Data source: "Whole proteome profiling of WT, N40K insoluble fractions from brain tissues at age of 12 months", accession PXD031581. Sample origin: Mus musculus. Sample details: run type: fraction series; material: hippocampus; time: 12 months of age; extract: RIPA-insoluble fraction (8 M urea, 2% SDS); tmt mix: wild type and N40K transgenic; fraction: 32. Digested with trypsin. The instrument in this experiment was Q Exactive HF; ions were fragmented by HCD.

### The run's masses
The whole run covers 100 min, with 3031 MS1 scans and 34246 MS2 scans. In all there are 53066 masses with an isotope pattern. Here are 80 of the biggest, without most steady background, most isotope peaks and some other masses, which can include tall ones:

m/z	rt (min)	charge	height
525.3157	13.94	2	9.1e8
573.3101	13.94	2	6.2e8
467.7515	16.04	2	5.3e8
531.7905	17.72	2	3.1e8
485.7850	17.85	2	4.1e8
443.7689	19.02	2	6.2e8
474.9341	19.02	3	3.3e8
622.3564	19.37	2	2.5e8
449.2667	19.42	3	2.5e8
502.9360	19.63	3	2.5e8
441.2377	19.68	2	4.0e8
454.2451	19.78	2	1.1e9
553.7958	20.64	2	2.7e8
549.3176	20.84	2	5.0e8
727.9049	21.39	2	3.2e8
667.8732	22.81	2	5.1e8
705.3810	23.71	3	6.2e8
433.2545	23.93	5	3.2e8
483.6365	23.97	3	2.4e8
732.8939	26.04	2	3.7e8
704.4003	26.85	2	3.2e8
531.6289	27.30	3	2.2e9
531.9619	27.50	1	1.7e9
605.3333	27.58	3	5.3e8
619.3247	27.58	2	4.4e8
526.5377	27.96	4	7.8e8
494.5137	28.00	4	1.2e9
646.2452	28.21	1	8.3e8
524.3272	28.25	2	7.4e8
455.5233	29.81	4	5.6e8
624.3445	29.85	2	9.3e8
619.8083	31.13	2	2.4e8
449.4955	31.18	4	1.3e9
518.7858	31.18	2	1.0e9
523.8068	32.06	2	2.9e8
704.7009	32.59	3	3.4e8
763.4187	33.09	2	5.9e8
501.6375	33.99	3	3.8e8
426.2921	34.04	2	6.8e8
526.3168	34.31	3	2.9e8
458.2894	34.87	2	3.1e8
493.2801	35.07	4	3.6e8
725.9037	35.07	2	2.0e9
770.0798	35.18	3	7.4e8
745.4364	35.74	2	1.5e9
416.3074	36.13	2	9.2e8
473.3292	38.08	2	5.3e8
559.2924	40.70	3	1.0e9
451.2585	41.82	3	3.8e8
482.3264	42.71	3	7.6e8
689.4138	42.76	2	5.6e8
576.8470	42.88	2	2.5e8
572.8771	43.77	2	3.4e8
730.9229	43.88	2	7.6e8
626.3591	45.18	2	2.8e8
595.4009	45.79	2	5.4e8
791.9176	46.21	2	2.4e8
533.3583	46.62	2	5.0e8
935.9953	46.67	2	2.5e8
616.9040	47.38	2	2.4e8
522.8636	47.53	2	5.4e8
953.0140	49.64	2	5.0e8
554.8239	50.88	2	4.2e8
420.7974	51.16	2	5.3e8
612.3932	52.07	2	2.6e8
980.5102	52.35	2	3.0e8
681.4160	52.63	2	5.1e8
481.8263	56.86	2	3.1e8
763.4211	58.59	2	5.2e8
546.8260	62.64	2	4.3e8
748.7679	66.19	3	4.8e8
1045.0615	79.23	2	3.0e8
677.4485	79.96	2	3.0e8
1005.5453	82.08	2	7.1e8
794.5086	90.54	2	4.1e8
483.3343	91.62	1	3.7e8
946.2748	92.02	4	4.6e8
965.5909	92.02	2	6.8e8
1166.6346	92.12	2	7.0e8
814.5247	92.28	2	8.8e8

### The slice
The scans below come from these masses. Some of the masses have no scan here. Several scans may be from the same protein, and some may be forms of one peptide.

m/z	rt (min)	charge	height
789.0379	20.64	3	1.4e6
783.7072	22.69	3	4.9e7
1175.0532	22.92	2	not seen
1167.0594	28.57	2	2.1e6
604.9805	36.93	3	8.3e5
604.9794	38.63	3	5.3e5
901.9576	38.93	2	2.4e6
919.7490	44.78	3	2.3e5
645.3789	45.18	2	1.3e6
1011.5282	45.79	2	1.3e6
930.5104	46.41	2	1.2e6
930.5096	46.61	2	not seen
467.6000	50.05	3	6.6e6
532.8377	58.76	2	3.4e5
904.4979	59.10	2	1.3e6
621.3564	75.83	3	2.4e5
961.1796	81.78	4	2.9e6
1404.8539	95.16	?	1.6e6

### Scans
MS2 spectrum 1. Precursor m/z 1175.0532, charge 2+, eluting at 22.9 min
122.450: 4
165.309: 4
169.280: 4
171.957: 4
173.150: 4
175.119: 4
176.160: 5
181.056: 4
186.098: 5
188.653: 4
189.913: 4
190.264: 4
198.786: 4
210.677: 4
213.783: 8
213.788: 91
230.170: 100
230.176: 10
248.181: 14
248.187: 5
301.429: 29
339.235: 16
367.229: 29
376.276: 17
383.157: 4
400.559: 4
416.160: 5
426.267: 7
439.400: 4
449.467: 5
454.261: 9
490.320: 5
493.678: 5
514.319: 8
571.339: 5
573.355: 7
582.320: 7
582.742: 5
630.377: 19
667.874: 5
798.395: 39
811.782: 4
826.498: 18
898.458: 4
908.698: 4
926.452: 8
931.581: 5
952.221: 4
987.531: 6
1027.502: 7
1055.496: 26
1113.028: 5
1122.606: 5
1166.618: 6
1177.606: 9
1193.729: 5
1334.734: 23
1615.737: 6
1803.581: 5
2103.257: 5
Peptide call: (tmt)-HSQTDQEPM(ox)C(cam)PVGM(ox)NK(tmt) (99%)
From: Collagen alpha-2(IV) chain (Col4a2, P08122)
Peak annotations: tag ion (230.170), a1 (339.235), b1 (367.229), y1 (376.276), a2 (426.267), b2 (454.261), y2 (490.320), y3-64 (573.355), b3 (582.320), y4-64 (630.377), b5 (798.395), y6-64 (826.498), a6 (898.458), b6 (926.452), a7 (1027.502), b7 (1055.496)

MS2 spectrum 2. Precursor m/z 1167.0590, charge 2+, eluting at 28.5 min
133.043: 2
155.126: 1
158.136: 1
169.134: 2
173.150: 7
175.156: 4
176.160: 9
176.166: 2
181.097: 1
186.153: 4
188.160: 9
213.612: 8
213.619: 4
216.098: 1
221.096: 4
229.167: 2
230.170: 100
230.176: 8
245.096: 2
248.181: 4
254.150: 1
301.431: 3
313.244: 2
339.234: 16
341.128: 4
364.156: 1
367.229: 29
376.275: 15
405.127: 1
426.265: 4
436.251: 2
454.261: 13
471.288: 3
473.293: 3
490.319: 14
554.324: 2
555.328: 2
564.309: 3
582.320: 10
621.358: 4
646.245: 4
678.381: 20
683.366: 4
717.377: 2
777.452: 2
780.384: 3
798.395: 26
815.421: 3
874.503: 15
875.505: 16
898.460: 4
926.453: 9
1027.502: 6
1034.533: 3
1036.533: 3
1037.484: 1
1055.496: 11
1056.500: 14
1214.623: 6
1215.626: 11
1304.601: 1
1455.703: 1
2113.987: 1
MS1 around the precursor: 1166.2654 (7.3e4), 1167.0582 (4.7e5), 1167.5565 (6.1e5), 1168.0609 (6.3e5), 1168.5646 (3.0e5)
Against scan 1, the neutral mass is about 15.99 Da lighter. Shared peaks include that scan's b1, b2, b3, b5, b6, b7, y1 and y2.
Peptide call: (tmt)-HSQTDQEPM(ox)C(cam)PVGMNK(tmt) (99%)
From: Collagen alpha-2(IV) chain (Col4a2, P08122)
Peak annotations: imm(C(cam)) (133.043), internal SQ (216.098), tag ion (230.170), internal PM(ox) (245.096), internal PVG (254.150), a1 (339.234), b1 (367.229), y1 (376.275), internal PM(ox)C(cam) (405.127), a2 (426.265), b2-18 (436.251), b2 (454.261), y2-17 (473.293), y2 (490.319), a3 (554.324), b3-18 (564.309), b3 (582.320), y3 (621.358), y4 (678.381), b4 (683.366), y5 (777.452), b5-18 (780.384), b5 (798.395), y6 (874.503), y6 isotope (875.505), a6 (898.460), b6 (926.453), a7 (1027.502), y7 (1034.533), b7-18 (1037.484), b7 (1055.496), b7 isotope (1056.500), y9-64 (1214.623)

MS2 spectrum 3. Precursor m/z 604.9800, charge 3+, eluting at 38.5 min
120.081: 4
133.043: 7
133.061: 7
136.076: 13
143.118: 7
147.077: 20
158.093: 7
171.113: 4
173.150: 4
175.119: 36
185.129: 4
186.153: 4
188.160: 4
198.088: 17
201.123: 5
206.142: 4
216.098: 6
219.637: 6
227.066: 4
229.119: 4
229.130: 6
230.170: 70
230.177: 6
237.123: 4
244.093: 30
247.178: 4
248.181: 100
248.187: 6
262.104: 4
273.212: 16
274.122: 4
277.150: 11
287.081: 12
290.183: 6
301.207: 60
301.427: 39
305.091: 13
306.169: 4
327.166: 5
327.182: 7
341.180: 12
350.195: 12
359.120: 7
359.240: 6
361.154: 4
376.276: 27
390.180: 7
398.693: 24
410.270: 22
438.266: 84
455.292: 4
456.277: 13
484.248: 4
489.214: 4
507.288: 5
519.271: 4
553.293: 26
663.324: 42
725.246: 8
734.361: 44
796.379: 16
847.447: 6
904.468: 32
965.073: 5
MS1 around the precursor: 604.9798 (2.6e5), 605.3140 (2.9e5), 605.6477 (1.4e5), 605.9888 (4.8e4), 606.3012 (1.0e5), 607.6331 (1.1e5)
Peptide call: (tmt)-AHN(deam)QDLGLAGSC(cam)LAR (99%)
From: Collagen alpha-2(IV) chain (Col4a2, P08122)
Peak annotations: imm(C(cam)) (133.043), internal LG-28 (143.118), y1-17 (158.093), internal LG (171.113), y1 (175.119), internal LA (185.129), internal AGS-18 (198.088), internal DL-28 (201.123), internal AGS (216.098), b2^2+ (219.637), internal DL (229.119), y2-17 (229.130), tag ion (230.170), internal N(deam)Q (244.093), a1 (273.212), internal C(cam)L (274.122), b3^2+ (277.150), internal GSC(cam)-18 (287.081), b1 (301.207), internal GSC(cam) (305.091), b4^2+ (341.180), internal N(deam)QD (359.120), y3 (359.240), internal SC(cam)L (361.154), b5-17^2+ (390.180), b5^2+ (398.693), a2 (410.270), b2 (438.266), y4 (519.271), b3 (553.293), y6 (663.324), y7 (734.361), b5 (796.379), y8 (847.447), y9 (904.468)

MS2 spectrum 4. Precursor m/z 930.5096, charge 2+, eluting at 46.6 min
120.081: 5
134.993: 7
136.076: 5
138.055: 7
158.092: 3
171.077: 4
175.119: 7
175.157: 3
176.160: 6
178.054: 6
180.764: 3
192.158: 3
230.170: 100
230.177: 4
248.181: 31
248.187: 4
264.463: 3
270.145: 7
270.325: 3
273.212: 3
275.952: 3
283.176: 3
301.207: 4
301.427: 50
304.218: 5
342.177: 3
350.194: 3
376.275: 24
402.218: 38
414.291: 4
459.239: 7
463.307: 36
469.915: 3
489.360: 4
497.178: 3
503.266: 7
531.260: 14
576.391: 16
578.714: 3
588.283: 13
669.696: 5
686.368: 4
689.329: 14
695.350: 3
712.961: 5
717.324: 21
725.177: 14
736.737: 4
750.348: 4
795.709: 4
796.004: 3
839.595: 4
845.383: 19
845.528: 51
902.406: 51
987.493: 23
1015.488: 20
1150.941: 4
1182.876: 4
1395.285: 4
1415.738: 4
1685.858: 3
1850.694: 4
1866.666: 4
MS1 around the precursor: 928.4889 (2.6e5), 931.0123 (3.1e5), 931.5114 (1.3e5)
Peptide call: (tmt)-GDEGEQGIP(ox)GVISK(tmt) (70%)
From: Collagen alpha-2(IV) chain (Col4a2, P08122), if the peptide is right
Peak annotations: internal P(ox)G (171.077), tag ion (230.170), internal P(ox)GV (270.145), y1 (376.275), b2 (402.218), y2 (463.307), a3 (503.266), b3 (531.260), y3 (576.391), b4 (588.283), a5 (689.329), b5 (717.324), b6 (845.383), y6 (845.528), b7 (902.406), a8 (987.493), b8 (1015.488)

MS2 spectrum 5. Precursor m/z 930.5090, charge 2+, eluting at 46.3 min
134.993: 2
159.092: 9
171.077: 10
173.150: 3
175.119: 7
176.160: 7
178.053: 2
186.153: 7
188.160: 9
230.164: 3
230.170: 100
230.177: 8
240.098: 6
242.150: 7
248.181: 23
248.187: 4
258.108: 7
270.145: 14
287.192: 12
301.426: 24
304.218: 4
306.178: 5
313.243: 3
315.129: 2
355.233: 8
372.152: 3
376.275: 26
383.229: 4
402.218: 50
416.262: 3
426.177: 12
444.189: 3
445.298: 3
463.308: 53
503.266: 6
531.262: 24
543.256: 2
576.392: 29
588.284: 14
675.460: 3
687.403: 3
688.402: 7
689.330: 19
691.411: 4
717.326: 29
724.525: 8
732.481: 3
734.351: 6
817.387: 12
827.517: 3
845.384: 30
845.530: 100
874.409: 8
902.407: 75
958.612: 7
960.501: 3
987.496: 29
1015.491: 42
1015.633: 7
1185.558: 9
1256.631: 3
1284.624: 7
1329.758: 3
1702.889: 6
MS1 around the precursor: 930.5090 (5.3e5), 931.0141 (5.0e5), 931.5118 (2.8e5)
Peptide call: (tmt)-GDEGEQGIP(ox)GVISK(tmt) (90%)
From: Collagen alpha-2(IV) chain (Col4a2, P08122)
Peak annotations: internal P(ox)G (171.077), tag ion (230.170), internal EQ-18 (240.098), internal EQ (258.108), internal P(ox)GV (270.145), b1 (287.192), internal GEQ (315.129), internal GEQG (372.152), y1 (376.275), internal IP(ox)GV (383.229), b2 (402.218), y2-18 (445.298), y2 (463.308), a3 (503.266), b3 (531.262), y3 (576.392), b4 (588.284), y4 (675.460), a5 (689.330), b5 (717.326), y5 (732.481), a6 (817.387), y6-18 (827.517), b6 (845.384), y6 (845.530), a7 (874.409), b7 (902.407), y7 (958.612), a8 (987.496), b8 (1015.491), y8 (1015.633), b10 (1185.558), a11 (1256.631), b11 (1284.624), y11 (1329.758)

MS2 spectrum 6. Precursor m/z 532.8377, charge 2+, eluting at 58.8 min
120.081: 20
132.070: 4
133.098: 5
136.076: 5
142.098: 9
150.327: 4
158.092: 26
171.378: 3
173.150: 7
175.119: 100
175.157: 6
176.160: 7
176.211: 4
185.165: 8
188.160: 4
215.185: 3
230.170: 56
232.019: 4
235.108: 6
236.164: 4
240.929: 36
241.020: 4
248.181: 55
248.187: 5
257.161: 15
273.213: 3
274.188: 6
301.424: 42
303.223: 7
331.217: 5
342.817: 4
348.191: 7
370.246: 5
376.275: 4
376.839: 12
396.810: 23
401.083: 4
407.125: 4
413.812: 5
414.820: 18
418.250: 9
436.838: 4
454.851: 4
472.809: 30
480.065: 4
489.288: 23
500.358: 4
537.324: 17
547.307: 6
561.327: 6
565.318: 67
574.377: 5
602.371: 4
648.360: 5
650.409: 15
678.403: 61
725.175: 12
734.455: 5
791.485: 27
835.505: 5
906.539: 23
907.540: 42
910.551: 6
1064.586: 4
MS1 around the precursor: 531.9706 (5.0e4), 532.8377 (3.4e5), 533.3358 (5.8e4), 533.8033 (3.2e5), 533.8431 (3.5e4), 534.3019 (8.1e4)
Peptide call: (tmt)-TSFLLVR (99%)
From: ATP-dependent RNA helicase DDX54 (Ddx54, Q8K4L0)
Peak annotations: imm(F) (120.081), y1-17 (158.092), y1 (175.119), tag ion (230.170), internal SF (235.108), y2-17 (257.161), y2 (274.188), a1 (303.223), b1 (331.217), internal SFL (348.191), y3-17 (370.246), b2 (418.250), y4 (500.358), a3 (537.324), b3-18 (547.307), b3 (565.318), a4 (650.409), b4 (678.403), y6 (734.455), b5 (791.485)

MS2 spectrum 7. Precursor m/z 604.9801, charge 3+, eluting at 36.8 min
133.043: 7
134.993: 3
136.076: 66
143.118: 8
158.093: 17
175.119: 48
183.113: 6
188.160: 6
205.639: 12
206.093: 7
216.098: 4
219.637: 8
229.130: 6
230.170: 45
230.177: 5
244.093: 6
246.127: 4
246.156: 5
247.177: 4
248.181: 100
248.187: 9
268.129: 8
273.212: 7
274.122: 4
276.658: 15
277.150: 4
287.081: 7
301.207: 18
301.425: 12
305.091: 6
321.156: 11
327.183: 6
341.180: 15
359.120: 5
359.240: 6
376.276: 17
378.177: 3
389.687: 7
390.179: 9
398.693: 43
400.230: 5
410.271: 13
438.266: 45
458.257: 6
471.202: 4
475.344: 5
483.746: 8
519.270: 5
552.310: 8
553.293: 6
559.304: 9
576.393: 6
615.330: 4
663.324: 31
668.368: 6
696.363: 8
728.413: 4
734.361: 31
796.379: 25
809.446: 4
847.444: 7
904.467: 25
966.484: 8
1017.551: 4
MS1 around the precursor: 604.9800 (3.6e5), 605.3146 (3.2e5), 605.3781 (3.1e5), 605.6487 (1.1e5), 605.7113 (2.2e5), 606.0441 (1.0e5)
The same precursor as scan 3, but 2 min earlier. A modification may sit on another residue here, which would move the fragments between the two sites. Shared peaks include scan 3's b5^2+, y1, y3, y4, y6, y7, y8 and y9.
Peptide call: (tmt)-AHNQ(deam)DLGLAGSC(cam)LAR (50%) or (tmt)-AHN(deam)QDLGLAGSC(cam)LAR (45%)
Positional isomers that this scan does not fully resolve.
From: Collagen alpha-2(IV) chain (Col4a2, P08122)
Peak annotations, assuming the first: imm(C(cam)) (133.043), y1-17 (158.093), y1 (175.119), internal AGS (216.098), b2^2+ (219.637), y2-17 (229.130), tag ion (230.170), internal NQ(deam) (244.093), internal C(cam)L-28 (246.127), y2 (246.156), a1 (273.212), internal C(cam)L (274.122), b3^2+ (276.658), internal GSC(cam)-18 (287.081), b1 (301.207), internal GSC(cam) (305.091), b4^2+ (341.180), internal NQ(deam)D (359.120), y3 (359.240), b5-18^2+ (389.687), b5-17^2+ (390.179), b5^2+ (398.693), a2 (410.271), b2 (438.266), b7^2+ (483.746), y4 (519.270), b3 (552.310), y6 (663.324), y7 (734.361), b5 (796.379), y8 (847.444), y9 (904.467), b7 (966.484), y10 (1017.551)

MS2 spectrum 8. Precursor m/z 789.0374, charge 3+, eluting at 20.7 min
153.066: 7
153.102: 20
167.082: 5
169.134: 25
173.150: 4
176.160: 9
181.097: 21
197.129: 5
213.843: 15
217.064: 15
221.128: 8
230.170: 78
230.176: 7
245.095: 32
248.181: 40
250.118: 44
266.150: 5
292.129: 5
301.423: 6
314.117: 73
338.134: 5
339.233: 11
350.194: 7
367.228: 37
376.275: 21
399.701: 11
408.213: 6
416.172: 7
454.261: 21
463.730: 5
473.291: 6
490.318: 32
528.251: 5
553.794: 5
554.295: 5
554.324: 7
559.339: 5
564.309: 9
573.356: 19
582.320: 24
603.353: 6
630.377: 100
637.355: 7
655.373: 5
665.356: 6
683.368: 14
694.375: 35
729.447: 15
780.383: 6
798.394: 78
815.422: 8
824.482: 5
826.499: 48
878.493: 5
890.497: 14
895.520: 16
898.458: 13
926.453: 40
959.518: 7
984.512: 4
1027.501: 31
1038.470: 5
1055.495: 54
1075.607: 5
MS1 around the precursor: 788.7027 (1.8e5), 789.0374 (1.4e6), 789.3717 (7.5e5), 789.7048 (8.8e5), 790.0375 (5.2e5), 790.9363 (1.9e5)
Against scan 1, the neutral mass is about 16.00 Da heavier. Shared peaks include scan 1's b1, b2, b3, b5, b6, b7, y1 and y2.
Peptide call: (tmt)-HSQTDQEP(ox)M(ox)C(cam)PVGM(ox)NK(tmt) (75%)
From: Collagen alpha-2(IV) chain (Col4a2, P08122), if the peptide is right
Peak annotations: tag ion (230.170), a1 (339.233), b1 (367.228), y1 (376.275), b5^2+ (399.701), b2 (454.261), b6^2+ (463.730), y2-17 (473.291), y2 (490.318), b7^2+ (528.251), a3 (554.324), b3-18 (564.309), y3-64 (573.356), b3 (582.320), y4-64 (630.377), y3 (637.355), a4 (655.373), b4-18 (665.356), b4 (683.368), y4 (694.375), y5-64 (729.447), b5-18 (780.383), b5 (798.394), y6-64 (826.499), y6 (890.497), a6 (898.458), b6 (926.453), a7 (1027.501), b7-17 (1038.470), b7 (1055.495)

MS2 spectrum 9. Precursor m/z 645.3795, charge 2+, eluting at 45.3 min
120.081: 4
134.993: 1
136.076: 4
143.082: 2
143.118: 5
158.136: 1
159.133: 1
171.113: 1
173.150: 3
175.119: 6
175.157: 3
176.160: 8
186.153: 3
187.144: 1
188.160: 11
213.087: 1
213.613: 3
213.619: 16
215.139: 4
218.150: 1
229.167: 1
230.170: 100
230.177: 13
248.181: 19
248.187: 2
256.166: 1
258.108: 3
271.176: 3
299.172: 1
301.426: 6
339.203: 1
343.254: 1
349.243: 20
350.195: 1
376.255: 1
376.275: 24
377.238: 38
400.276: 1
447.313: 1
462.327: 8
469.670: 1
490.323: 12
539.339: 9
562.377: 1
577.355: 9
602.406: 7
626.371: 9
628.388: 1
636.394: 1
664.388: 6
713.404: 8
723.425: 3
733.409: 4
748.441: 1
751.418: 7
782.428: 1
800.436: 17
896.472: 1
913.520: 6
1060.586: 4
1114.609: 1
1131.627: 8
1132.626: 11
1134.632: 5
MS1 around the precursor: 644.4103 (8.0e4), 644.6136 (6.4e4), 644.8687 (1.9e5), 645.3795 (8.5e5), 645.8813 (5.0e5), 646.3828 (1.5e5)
Peptide call: (tmt)-FISSSYK(tmt) (99%)
From: ATP-dependent RNA helicase DDX54 (Ddx54, Q8K4L0)
Peak annotations: imm(F) (120.081), imm(Y) (136.076), tag ion (230.170), a1 (349.243), y1 (376.275), b1 (377.238), a2 (462.327), b2 (490.323), y2 (539.339), b3 (577.355), y3 (626.371), a4 (636.394), b4 (664.388), y4 (713.404), a5 (723.425), b5-18 (733.409), b5 (751.418), y5-18 (782.428), y5 (800.436), b6-18 (896.472), y6 (913.520)

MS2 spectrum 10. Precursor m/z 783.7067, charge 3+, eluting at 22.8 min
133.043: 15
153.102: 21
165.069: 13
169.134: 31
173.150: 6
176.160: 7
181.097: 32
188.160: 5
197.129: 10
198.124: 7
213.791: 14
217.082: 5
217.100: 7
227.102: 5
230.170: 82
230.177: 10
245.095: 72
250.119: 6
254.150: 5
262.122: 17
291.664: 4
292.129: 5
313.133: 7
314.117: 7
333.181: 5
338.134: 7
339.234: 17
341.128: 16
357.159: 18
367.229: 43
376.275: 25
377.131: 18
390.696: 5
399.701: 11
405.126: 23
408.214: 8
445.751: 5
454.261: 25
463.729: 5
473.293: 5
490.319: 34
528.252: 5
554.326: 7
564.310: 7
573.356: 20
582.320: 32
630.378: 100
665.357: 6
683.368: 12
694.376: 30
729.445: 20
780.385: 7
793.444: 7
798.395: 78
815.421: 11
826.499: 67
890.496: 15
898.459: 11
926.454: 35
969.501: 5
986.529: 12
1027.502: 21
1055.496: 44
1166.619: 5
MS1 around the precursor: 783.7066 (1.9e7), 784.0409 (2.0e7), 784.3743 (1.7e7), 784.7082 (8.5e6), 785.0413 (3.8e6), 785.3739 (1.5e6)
The same neutral mass as scan 1, in a different charge state and at about the same time. Shared peaks include scan 1's b1, b2, b3, b5, b6, b7, y1 and y2.
Peptide call: (tmt)-HSQTDQEPM(ox)C(cam)PVGM(ox)NK(tmt) (99%)
From: Collagen alpha-2(IV) chain (Col4a2, P08122)
Peak annotations: imm(C(cam)) (133.043), tag ion (230.170), internal PVG (254.150), b3^2+ (291.664), b4-18^2+ (333.181), a1 (339.234), internal C(cam)PV (357.159), b1 (367.229), y1 (376.275), b5-18^2+ (390.696), b5^2+ (399.701), internal PM(ox)C(cam) (405.126), y6^2+ (445.751), b2 (454.261), b6^2+ (463.729), y2-17 (473.293), y2 (490.319), b7^2+ (528.252), a3 (554.326), b3-18 (564.310), y3-64 (573.356), b3 (582.320), y4-64 (630.378), b4-18 (665.357), b4 (683.368), y4 (694.376), y5-64 (729.445), b5-18 (780.385), y5 (793.444), b5 (798.395), y6-64 (826.499), y6 (890.496), a6 (898.459), b6 (926.454), y7-64 (986.529), a7 (1027.502), b7 (1055.496)

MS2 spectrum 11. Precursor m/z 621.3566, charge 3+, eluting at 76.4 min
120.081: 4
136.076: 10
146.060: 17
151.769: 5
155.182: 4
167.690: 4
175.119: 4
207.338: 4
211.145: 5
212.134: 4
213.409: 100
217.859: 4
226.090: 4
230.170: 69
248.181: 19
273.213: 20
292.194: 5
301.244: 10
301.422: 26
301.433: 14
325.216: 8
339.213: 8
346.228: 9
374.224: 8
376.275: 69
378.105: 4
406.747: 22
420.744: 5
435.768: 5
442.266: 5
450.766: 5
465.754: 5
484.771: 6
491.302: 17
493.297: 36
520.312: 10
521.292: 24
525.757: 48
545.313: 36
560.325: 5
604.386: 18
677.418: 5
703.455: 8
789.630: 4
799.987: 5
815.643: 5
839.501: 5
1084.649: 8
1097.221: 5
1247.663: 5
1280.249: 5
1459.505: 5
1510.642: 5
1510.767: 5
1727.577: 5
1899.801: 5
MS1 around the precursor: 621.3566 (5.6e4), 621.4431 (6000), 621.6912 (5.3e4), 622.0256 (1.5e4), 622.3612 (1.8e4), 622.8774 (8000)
Peptide call: not identified

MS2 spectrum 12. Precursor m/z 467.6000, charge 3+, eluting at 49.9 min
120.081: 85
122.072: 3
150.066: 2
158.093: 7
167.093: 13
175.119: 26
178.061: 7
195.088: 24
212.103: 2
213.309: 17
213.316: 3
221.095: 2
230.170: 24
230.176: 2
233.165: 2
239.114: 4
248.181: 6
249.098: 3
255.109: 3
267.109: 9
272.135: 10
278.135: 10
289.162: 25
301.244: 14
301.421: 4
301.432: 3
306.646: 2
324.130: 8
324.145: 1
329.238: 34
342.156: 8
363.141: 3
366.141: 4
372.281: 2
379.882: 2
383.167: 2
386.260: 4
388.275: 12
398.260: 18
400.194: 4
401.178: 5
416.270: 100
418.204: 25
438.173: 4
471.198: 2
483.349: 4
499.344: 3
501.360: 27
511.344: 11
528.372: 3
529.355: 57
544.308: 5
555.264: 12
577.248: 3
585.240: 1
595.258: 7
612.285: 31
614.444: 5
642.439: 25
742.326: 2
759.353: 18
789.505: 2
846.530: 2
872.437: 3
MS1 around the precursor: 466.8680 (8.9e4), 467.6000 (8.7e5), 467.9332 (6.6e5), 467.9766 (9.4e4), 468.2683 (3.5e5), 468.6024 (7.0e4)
Peptide call: (tmt)-VSILFGHENR (99%)
From: Guanine nucleotide-binding protein subunit beta-5 (Gnb5, P62881)
Peak annotations: imm(F) (120.081), y1-17 (158.093), internal GH-28 (167.093), y1 (175.119), internal GH (195.088), tag ion (230.170), internal HE-28 (239.114), internal HE-18 (249.098), internal HE (267.109), y2-17 (272.135), y4^2+ (278.135), y2 (289.162), a1 (301.244), y5^2+ (306.646), internal GHE (324.130), b1 (329.238), internal FGH (342.156), a2 (388.275), b2-18 (398.260), y3-18 (400.194), y3-17 (401.178), b2 (416.270), y3 (418.204), internal GHEN (438.173), internal FGHE (471.198), a3 (501.360), b3-18 (511.344), b3 (529.355), y4 (555.264), y5-17 (595.258), y5 (612.285), a4 (614.444), b4 (642.439), y6-17 (742.326), y6 (759.353), b5 (789.505), b6 (846.530), y7 (872.437)

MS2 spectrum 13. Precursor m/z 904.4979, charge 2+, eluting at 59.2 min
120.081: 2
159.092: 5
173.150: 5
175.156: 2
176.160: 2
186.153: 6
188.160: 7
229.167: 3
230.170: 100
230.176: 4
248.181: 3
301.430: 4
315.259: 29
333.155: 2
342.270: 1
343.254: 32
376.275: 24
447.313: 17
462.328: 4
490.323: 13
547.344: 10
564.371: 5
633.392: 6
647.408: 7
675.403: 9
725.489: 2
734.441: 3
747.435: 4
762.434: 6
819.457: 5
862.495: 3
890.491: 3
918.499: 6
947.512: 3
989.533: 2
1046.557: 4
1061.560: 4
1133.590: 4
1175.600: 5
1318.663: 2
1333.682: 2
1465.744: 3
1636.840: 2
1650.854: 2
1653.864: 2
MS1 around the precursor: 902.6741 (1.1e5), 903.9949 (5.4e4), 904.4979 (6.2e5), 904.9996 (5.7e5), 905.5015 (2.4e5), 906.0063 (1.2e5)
Peptide call: (tmt)-IFGQSGAGNNWAK(tmt) (99%)
From: Tubulin beta-3 chain (Tubb3, Q9ERD7)
Peak annotations: imm(F) (120.081), imm(W) (159.092), tag ion (230.170), a1 (315.259), internal FGQ (333.155), b1 (343.254), y1 (376.275), y2 (447.313), a2 (462.328), b2 (490.323), b3 (547.344), y3 (633.392), a4 (647.408), b4 (675.403), a5 (734.441), y4 (747.435), b5 (762.434), b6 (819.457), a7 (862.495), b7 (890.491), y6 (918.499), b8 (947.512), y7 (989.533), y8 (1046.557), b9 (1061.560), y9 (1133.590), b10 (1175.600), y11 (1318.663), y12 (1465.744)

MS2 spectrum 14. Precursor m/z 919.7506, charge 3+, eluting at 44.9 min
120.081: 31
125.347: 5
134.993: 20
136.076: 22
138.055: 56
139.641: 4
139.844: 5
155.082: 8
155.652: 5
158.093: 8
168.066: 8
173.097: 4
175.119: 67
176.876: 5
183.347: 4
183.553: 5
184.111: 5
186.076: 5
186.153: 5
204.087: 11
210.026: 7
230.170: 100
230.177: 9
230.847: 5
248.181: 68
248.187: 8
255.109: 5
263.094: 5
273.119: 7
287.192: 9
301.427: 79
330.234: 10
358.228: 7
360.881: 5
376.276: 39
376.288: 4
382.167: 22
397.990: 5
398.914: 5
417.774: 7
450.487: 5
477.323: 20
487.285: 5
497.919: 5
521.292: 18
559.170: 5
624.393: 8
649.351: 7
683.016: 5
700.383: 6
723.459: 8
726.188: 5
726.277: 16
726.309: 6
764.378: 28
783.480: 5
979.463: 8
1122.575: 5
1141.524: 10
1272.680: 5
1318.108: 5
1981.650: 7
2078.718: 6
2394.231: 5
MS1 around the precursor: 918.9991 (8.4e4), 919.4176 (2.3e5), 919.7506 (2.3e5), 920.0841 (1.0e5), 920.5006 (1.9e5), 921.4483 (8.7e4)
Peptide call: (tmt)-GAYQDFNGM(ox)DRDYGPGSYGGLDR at M+1 (65%) or (tmt)-GAYQDFNGMDRDYGP(ox)GSYGGLDR at M+1 (15%)
Positional isomers that this scan does not fully resolve.
From: DBIRD complex subunit ZNF326 (Znf326, O88291)
Peak annotations, assuming the first: imm(F) (120.081), imm(Y) (136.076), y1-17 (158.093), y1 (175.119), tag ion (230.170), y2-17 (273.119), b1 (287.192), a2 (330.234), b2 (358.228), b3 (521.292), b4 (649.351), b5 (764.378), y11 (1141.524)

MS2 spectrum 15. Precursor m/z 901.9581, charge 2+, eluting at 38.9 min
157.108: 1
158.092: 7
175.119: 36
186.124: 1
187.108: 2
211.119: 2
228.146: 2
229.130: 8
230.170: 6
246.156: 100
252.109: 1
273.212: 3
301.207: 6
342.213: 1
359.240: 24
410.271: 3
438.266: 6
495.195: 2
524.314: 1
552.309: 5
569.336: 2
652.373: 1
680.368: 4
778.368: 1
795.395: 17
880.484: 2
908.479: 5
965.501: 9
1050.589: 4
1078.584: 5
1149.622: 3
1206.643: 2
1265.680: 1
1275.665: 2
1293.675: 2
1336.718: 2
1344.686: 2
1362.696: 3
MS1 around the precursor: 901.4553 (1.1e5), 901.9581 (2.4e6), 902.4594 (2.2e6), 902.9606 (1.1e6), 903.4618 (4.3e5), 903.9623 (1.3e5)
Compared with scan 3, the neutral mass is about 10.02 Da lighter. The peaks in common include that scan's b1, b2, y1 and y3.
Peptide call: (tmt)-AHNQDLGLAGSC(triox)LAR (90%)
From: Collagen alpha-2(IV) chain (Col4a2, P08122)
Peak annotations: y1-18 (157.108), y1-17 (158.092), y1 (175.119), y2-18 (228.146), y2-17 (229.130), tag ion (230.170), y2 (246.156), internal HN (252.109), a1 (273.212), b1 (301.207), y3-17 (342.213), y3 (359.240), a2 (410.271), b2 (438.266), internal HNQD (495.195), a3 (524.314), b3 (552.309), a4 (652.373), b4 (680.368), b5-17 (778.368), b5 (795.395), a6 (880.484), b6 (908.479), b7 (965.501), a8 (1050.589), b8 (1078.584), b9 (1149.622), b10 (1206.643), a11 (1265.680), b11-18 (1275.665), b11 (1293.675)

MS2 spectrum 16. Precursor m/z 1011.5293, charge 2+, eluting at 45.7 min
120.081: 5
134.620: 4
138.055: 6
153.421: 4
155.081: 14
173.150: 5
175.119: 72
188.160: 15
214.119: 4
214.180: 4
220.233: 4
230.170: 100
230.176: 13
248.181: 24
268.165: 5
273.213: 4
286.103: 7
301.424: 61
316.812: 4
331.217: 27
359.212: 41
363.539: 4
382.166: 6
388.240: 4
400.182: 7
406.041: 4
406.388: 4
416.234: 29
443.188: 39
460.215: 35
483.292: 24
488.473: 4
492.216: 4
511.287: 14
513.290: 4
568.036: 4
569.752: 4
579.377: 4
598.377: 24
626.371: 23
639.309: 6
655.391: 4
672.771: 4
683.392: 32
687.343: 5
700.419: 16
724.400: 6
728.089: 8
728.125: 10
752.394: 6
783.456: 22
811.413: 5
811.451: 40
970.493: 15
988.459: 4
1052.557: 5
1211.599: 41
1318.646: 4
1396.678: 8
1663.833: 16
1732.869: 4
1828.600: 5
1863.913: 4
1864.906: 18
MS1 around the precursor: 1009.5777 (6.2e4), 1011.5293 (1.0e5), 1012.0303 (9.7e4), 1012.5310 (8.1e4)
Peptide call: (tmt)-EGPLGQPGSP(ox)GLGGLP(ox)GDR (70%)
From: Collagen alpha-2(IV) chain (Col4a2, P08122), if the peptide is right
Peak annotations: internal GP (155.081), y1 (175.119), tag ion (230.170), internal GPL (268.165), internal P(ox)GD (286.103), a1 (331.217), b1 (359.212), a2 (388.240), b2 (416.234), y4-17 (443.188), y4 (460.215), internal P(ox)GLGGL (511.287), b3 (513.290), a4 (598.377), b4 (626.371), b5 (683.392), y7 (687.343), a6 (783.456), b6 (811.451), y10 (970.493), b9 (1052.557), y13 (1211.599), y15 (1396.678), y18 (1663.833)

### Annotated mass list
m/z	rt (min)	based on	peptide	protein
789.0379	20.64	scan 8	(tmt)-HSQTDQEP(ox)M(ox)C(cam)PVGM(ox)NK(tmt) (uncertain)	Col4a2, if the peptide is right
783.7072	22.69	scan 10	(tmt)-HSQTDQEPM(ox)C(cam)PVGM(ox)NK(tmt)	Col4a2
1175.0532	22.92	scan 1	(tmt)-HSQTDQEPM(ox)C(cam)PVGM(ox)NK(tmt)	Col4a2
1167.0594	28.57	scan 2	(tmt)-HSQTDQEPM(ox)C(cam)PVGMNK(tmt)	Col4a2
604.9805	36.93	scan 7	(tmt)-AHNQ(deam)DLGLAGSC(cam)LAR (site uncertain)	Col4a2
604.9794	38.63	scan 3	(tmt)-AHN(deam)QDLGLAGSC(cam)LAR	Col4a2
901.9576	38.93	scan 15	(tmt)-AHNQDLGLAGSC(triox)LAR	Col4a2
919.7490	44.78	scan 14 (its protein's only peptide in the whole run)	(tmt)-GAYQDFNGM(ox)DRDYGPGSYGGLDR at M+1 (site uncertain)	Znf326 (rests on one peptide)
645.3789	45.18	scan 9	(tmt)-FISSSYK(tmt)	Ddx54
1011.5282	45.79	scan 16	(tmt)-EGPLGQPGSP(ox)GLGGLP(ox)GDR (uncertain)	Col4a2, if the peptide is right
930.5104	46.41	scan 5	(tmt)-GDEGEQGIP(ox)GVISK(tmt)	Col4a2
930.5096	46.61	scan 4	(tmt)-GDEGEQGIP(ox)GVISK(tmt) (uncertain)	Col4a2, if the peptide is right
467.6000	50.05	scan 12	(tmt)-VSILFGHENR	Gnb5
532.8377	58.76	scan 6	(tmt)-TSFLLVR	Ddx54
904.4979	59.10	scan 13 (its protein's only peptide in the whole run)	(tmt)-IFGQSGAGNNWAK(tmt)	Tubb3 (rests on one peptide)
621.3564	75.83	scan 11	unassigned	-
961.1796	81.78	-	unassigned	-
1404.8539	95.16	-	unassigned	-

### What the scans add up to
- Scans 1, 2, 3, 5, 7, 10 and 15: 3 peptides of Collagen alpha-2(IV) chain (Col4a2, P08122). These scans cover residues 277-290, 1490-1505 and 1521-1535 of its 1707 residues. Scans 4, 8 and 16 may belong here too.
- Scans 6 and 9: 2 peptides of ATP-dependent RNA helicase DDX54 (Ddx54, Q8K4L0). These scans cover residues 312-318 and 750-756 of its 874 residues.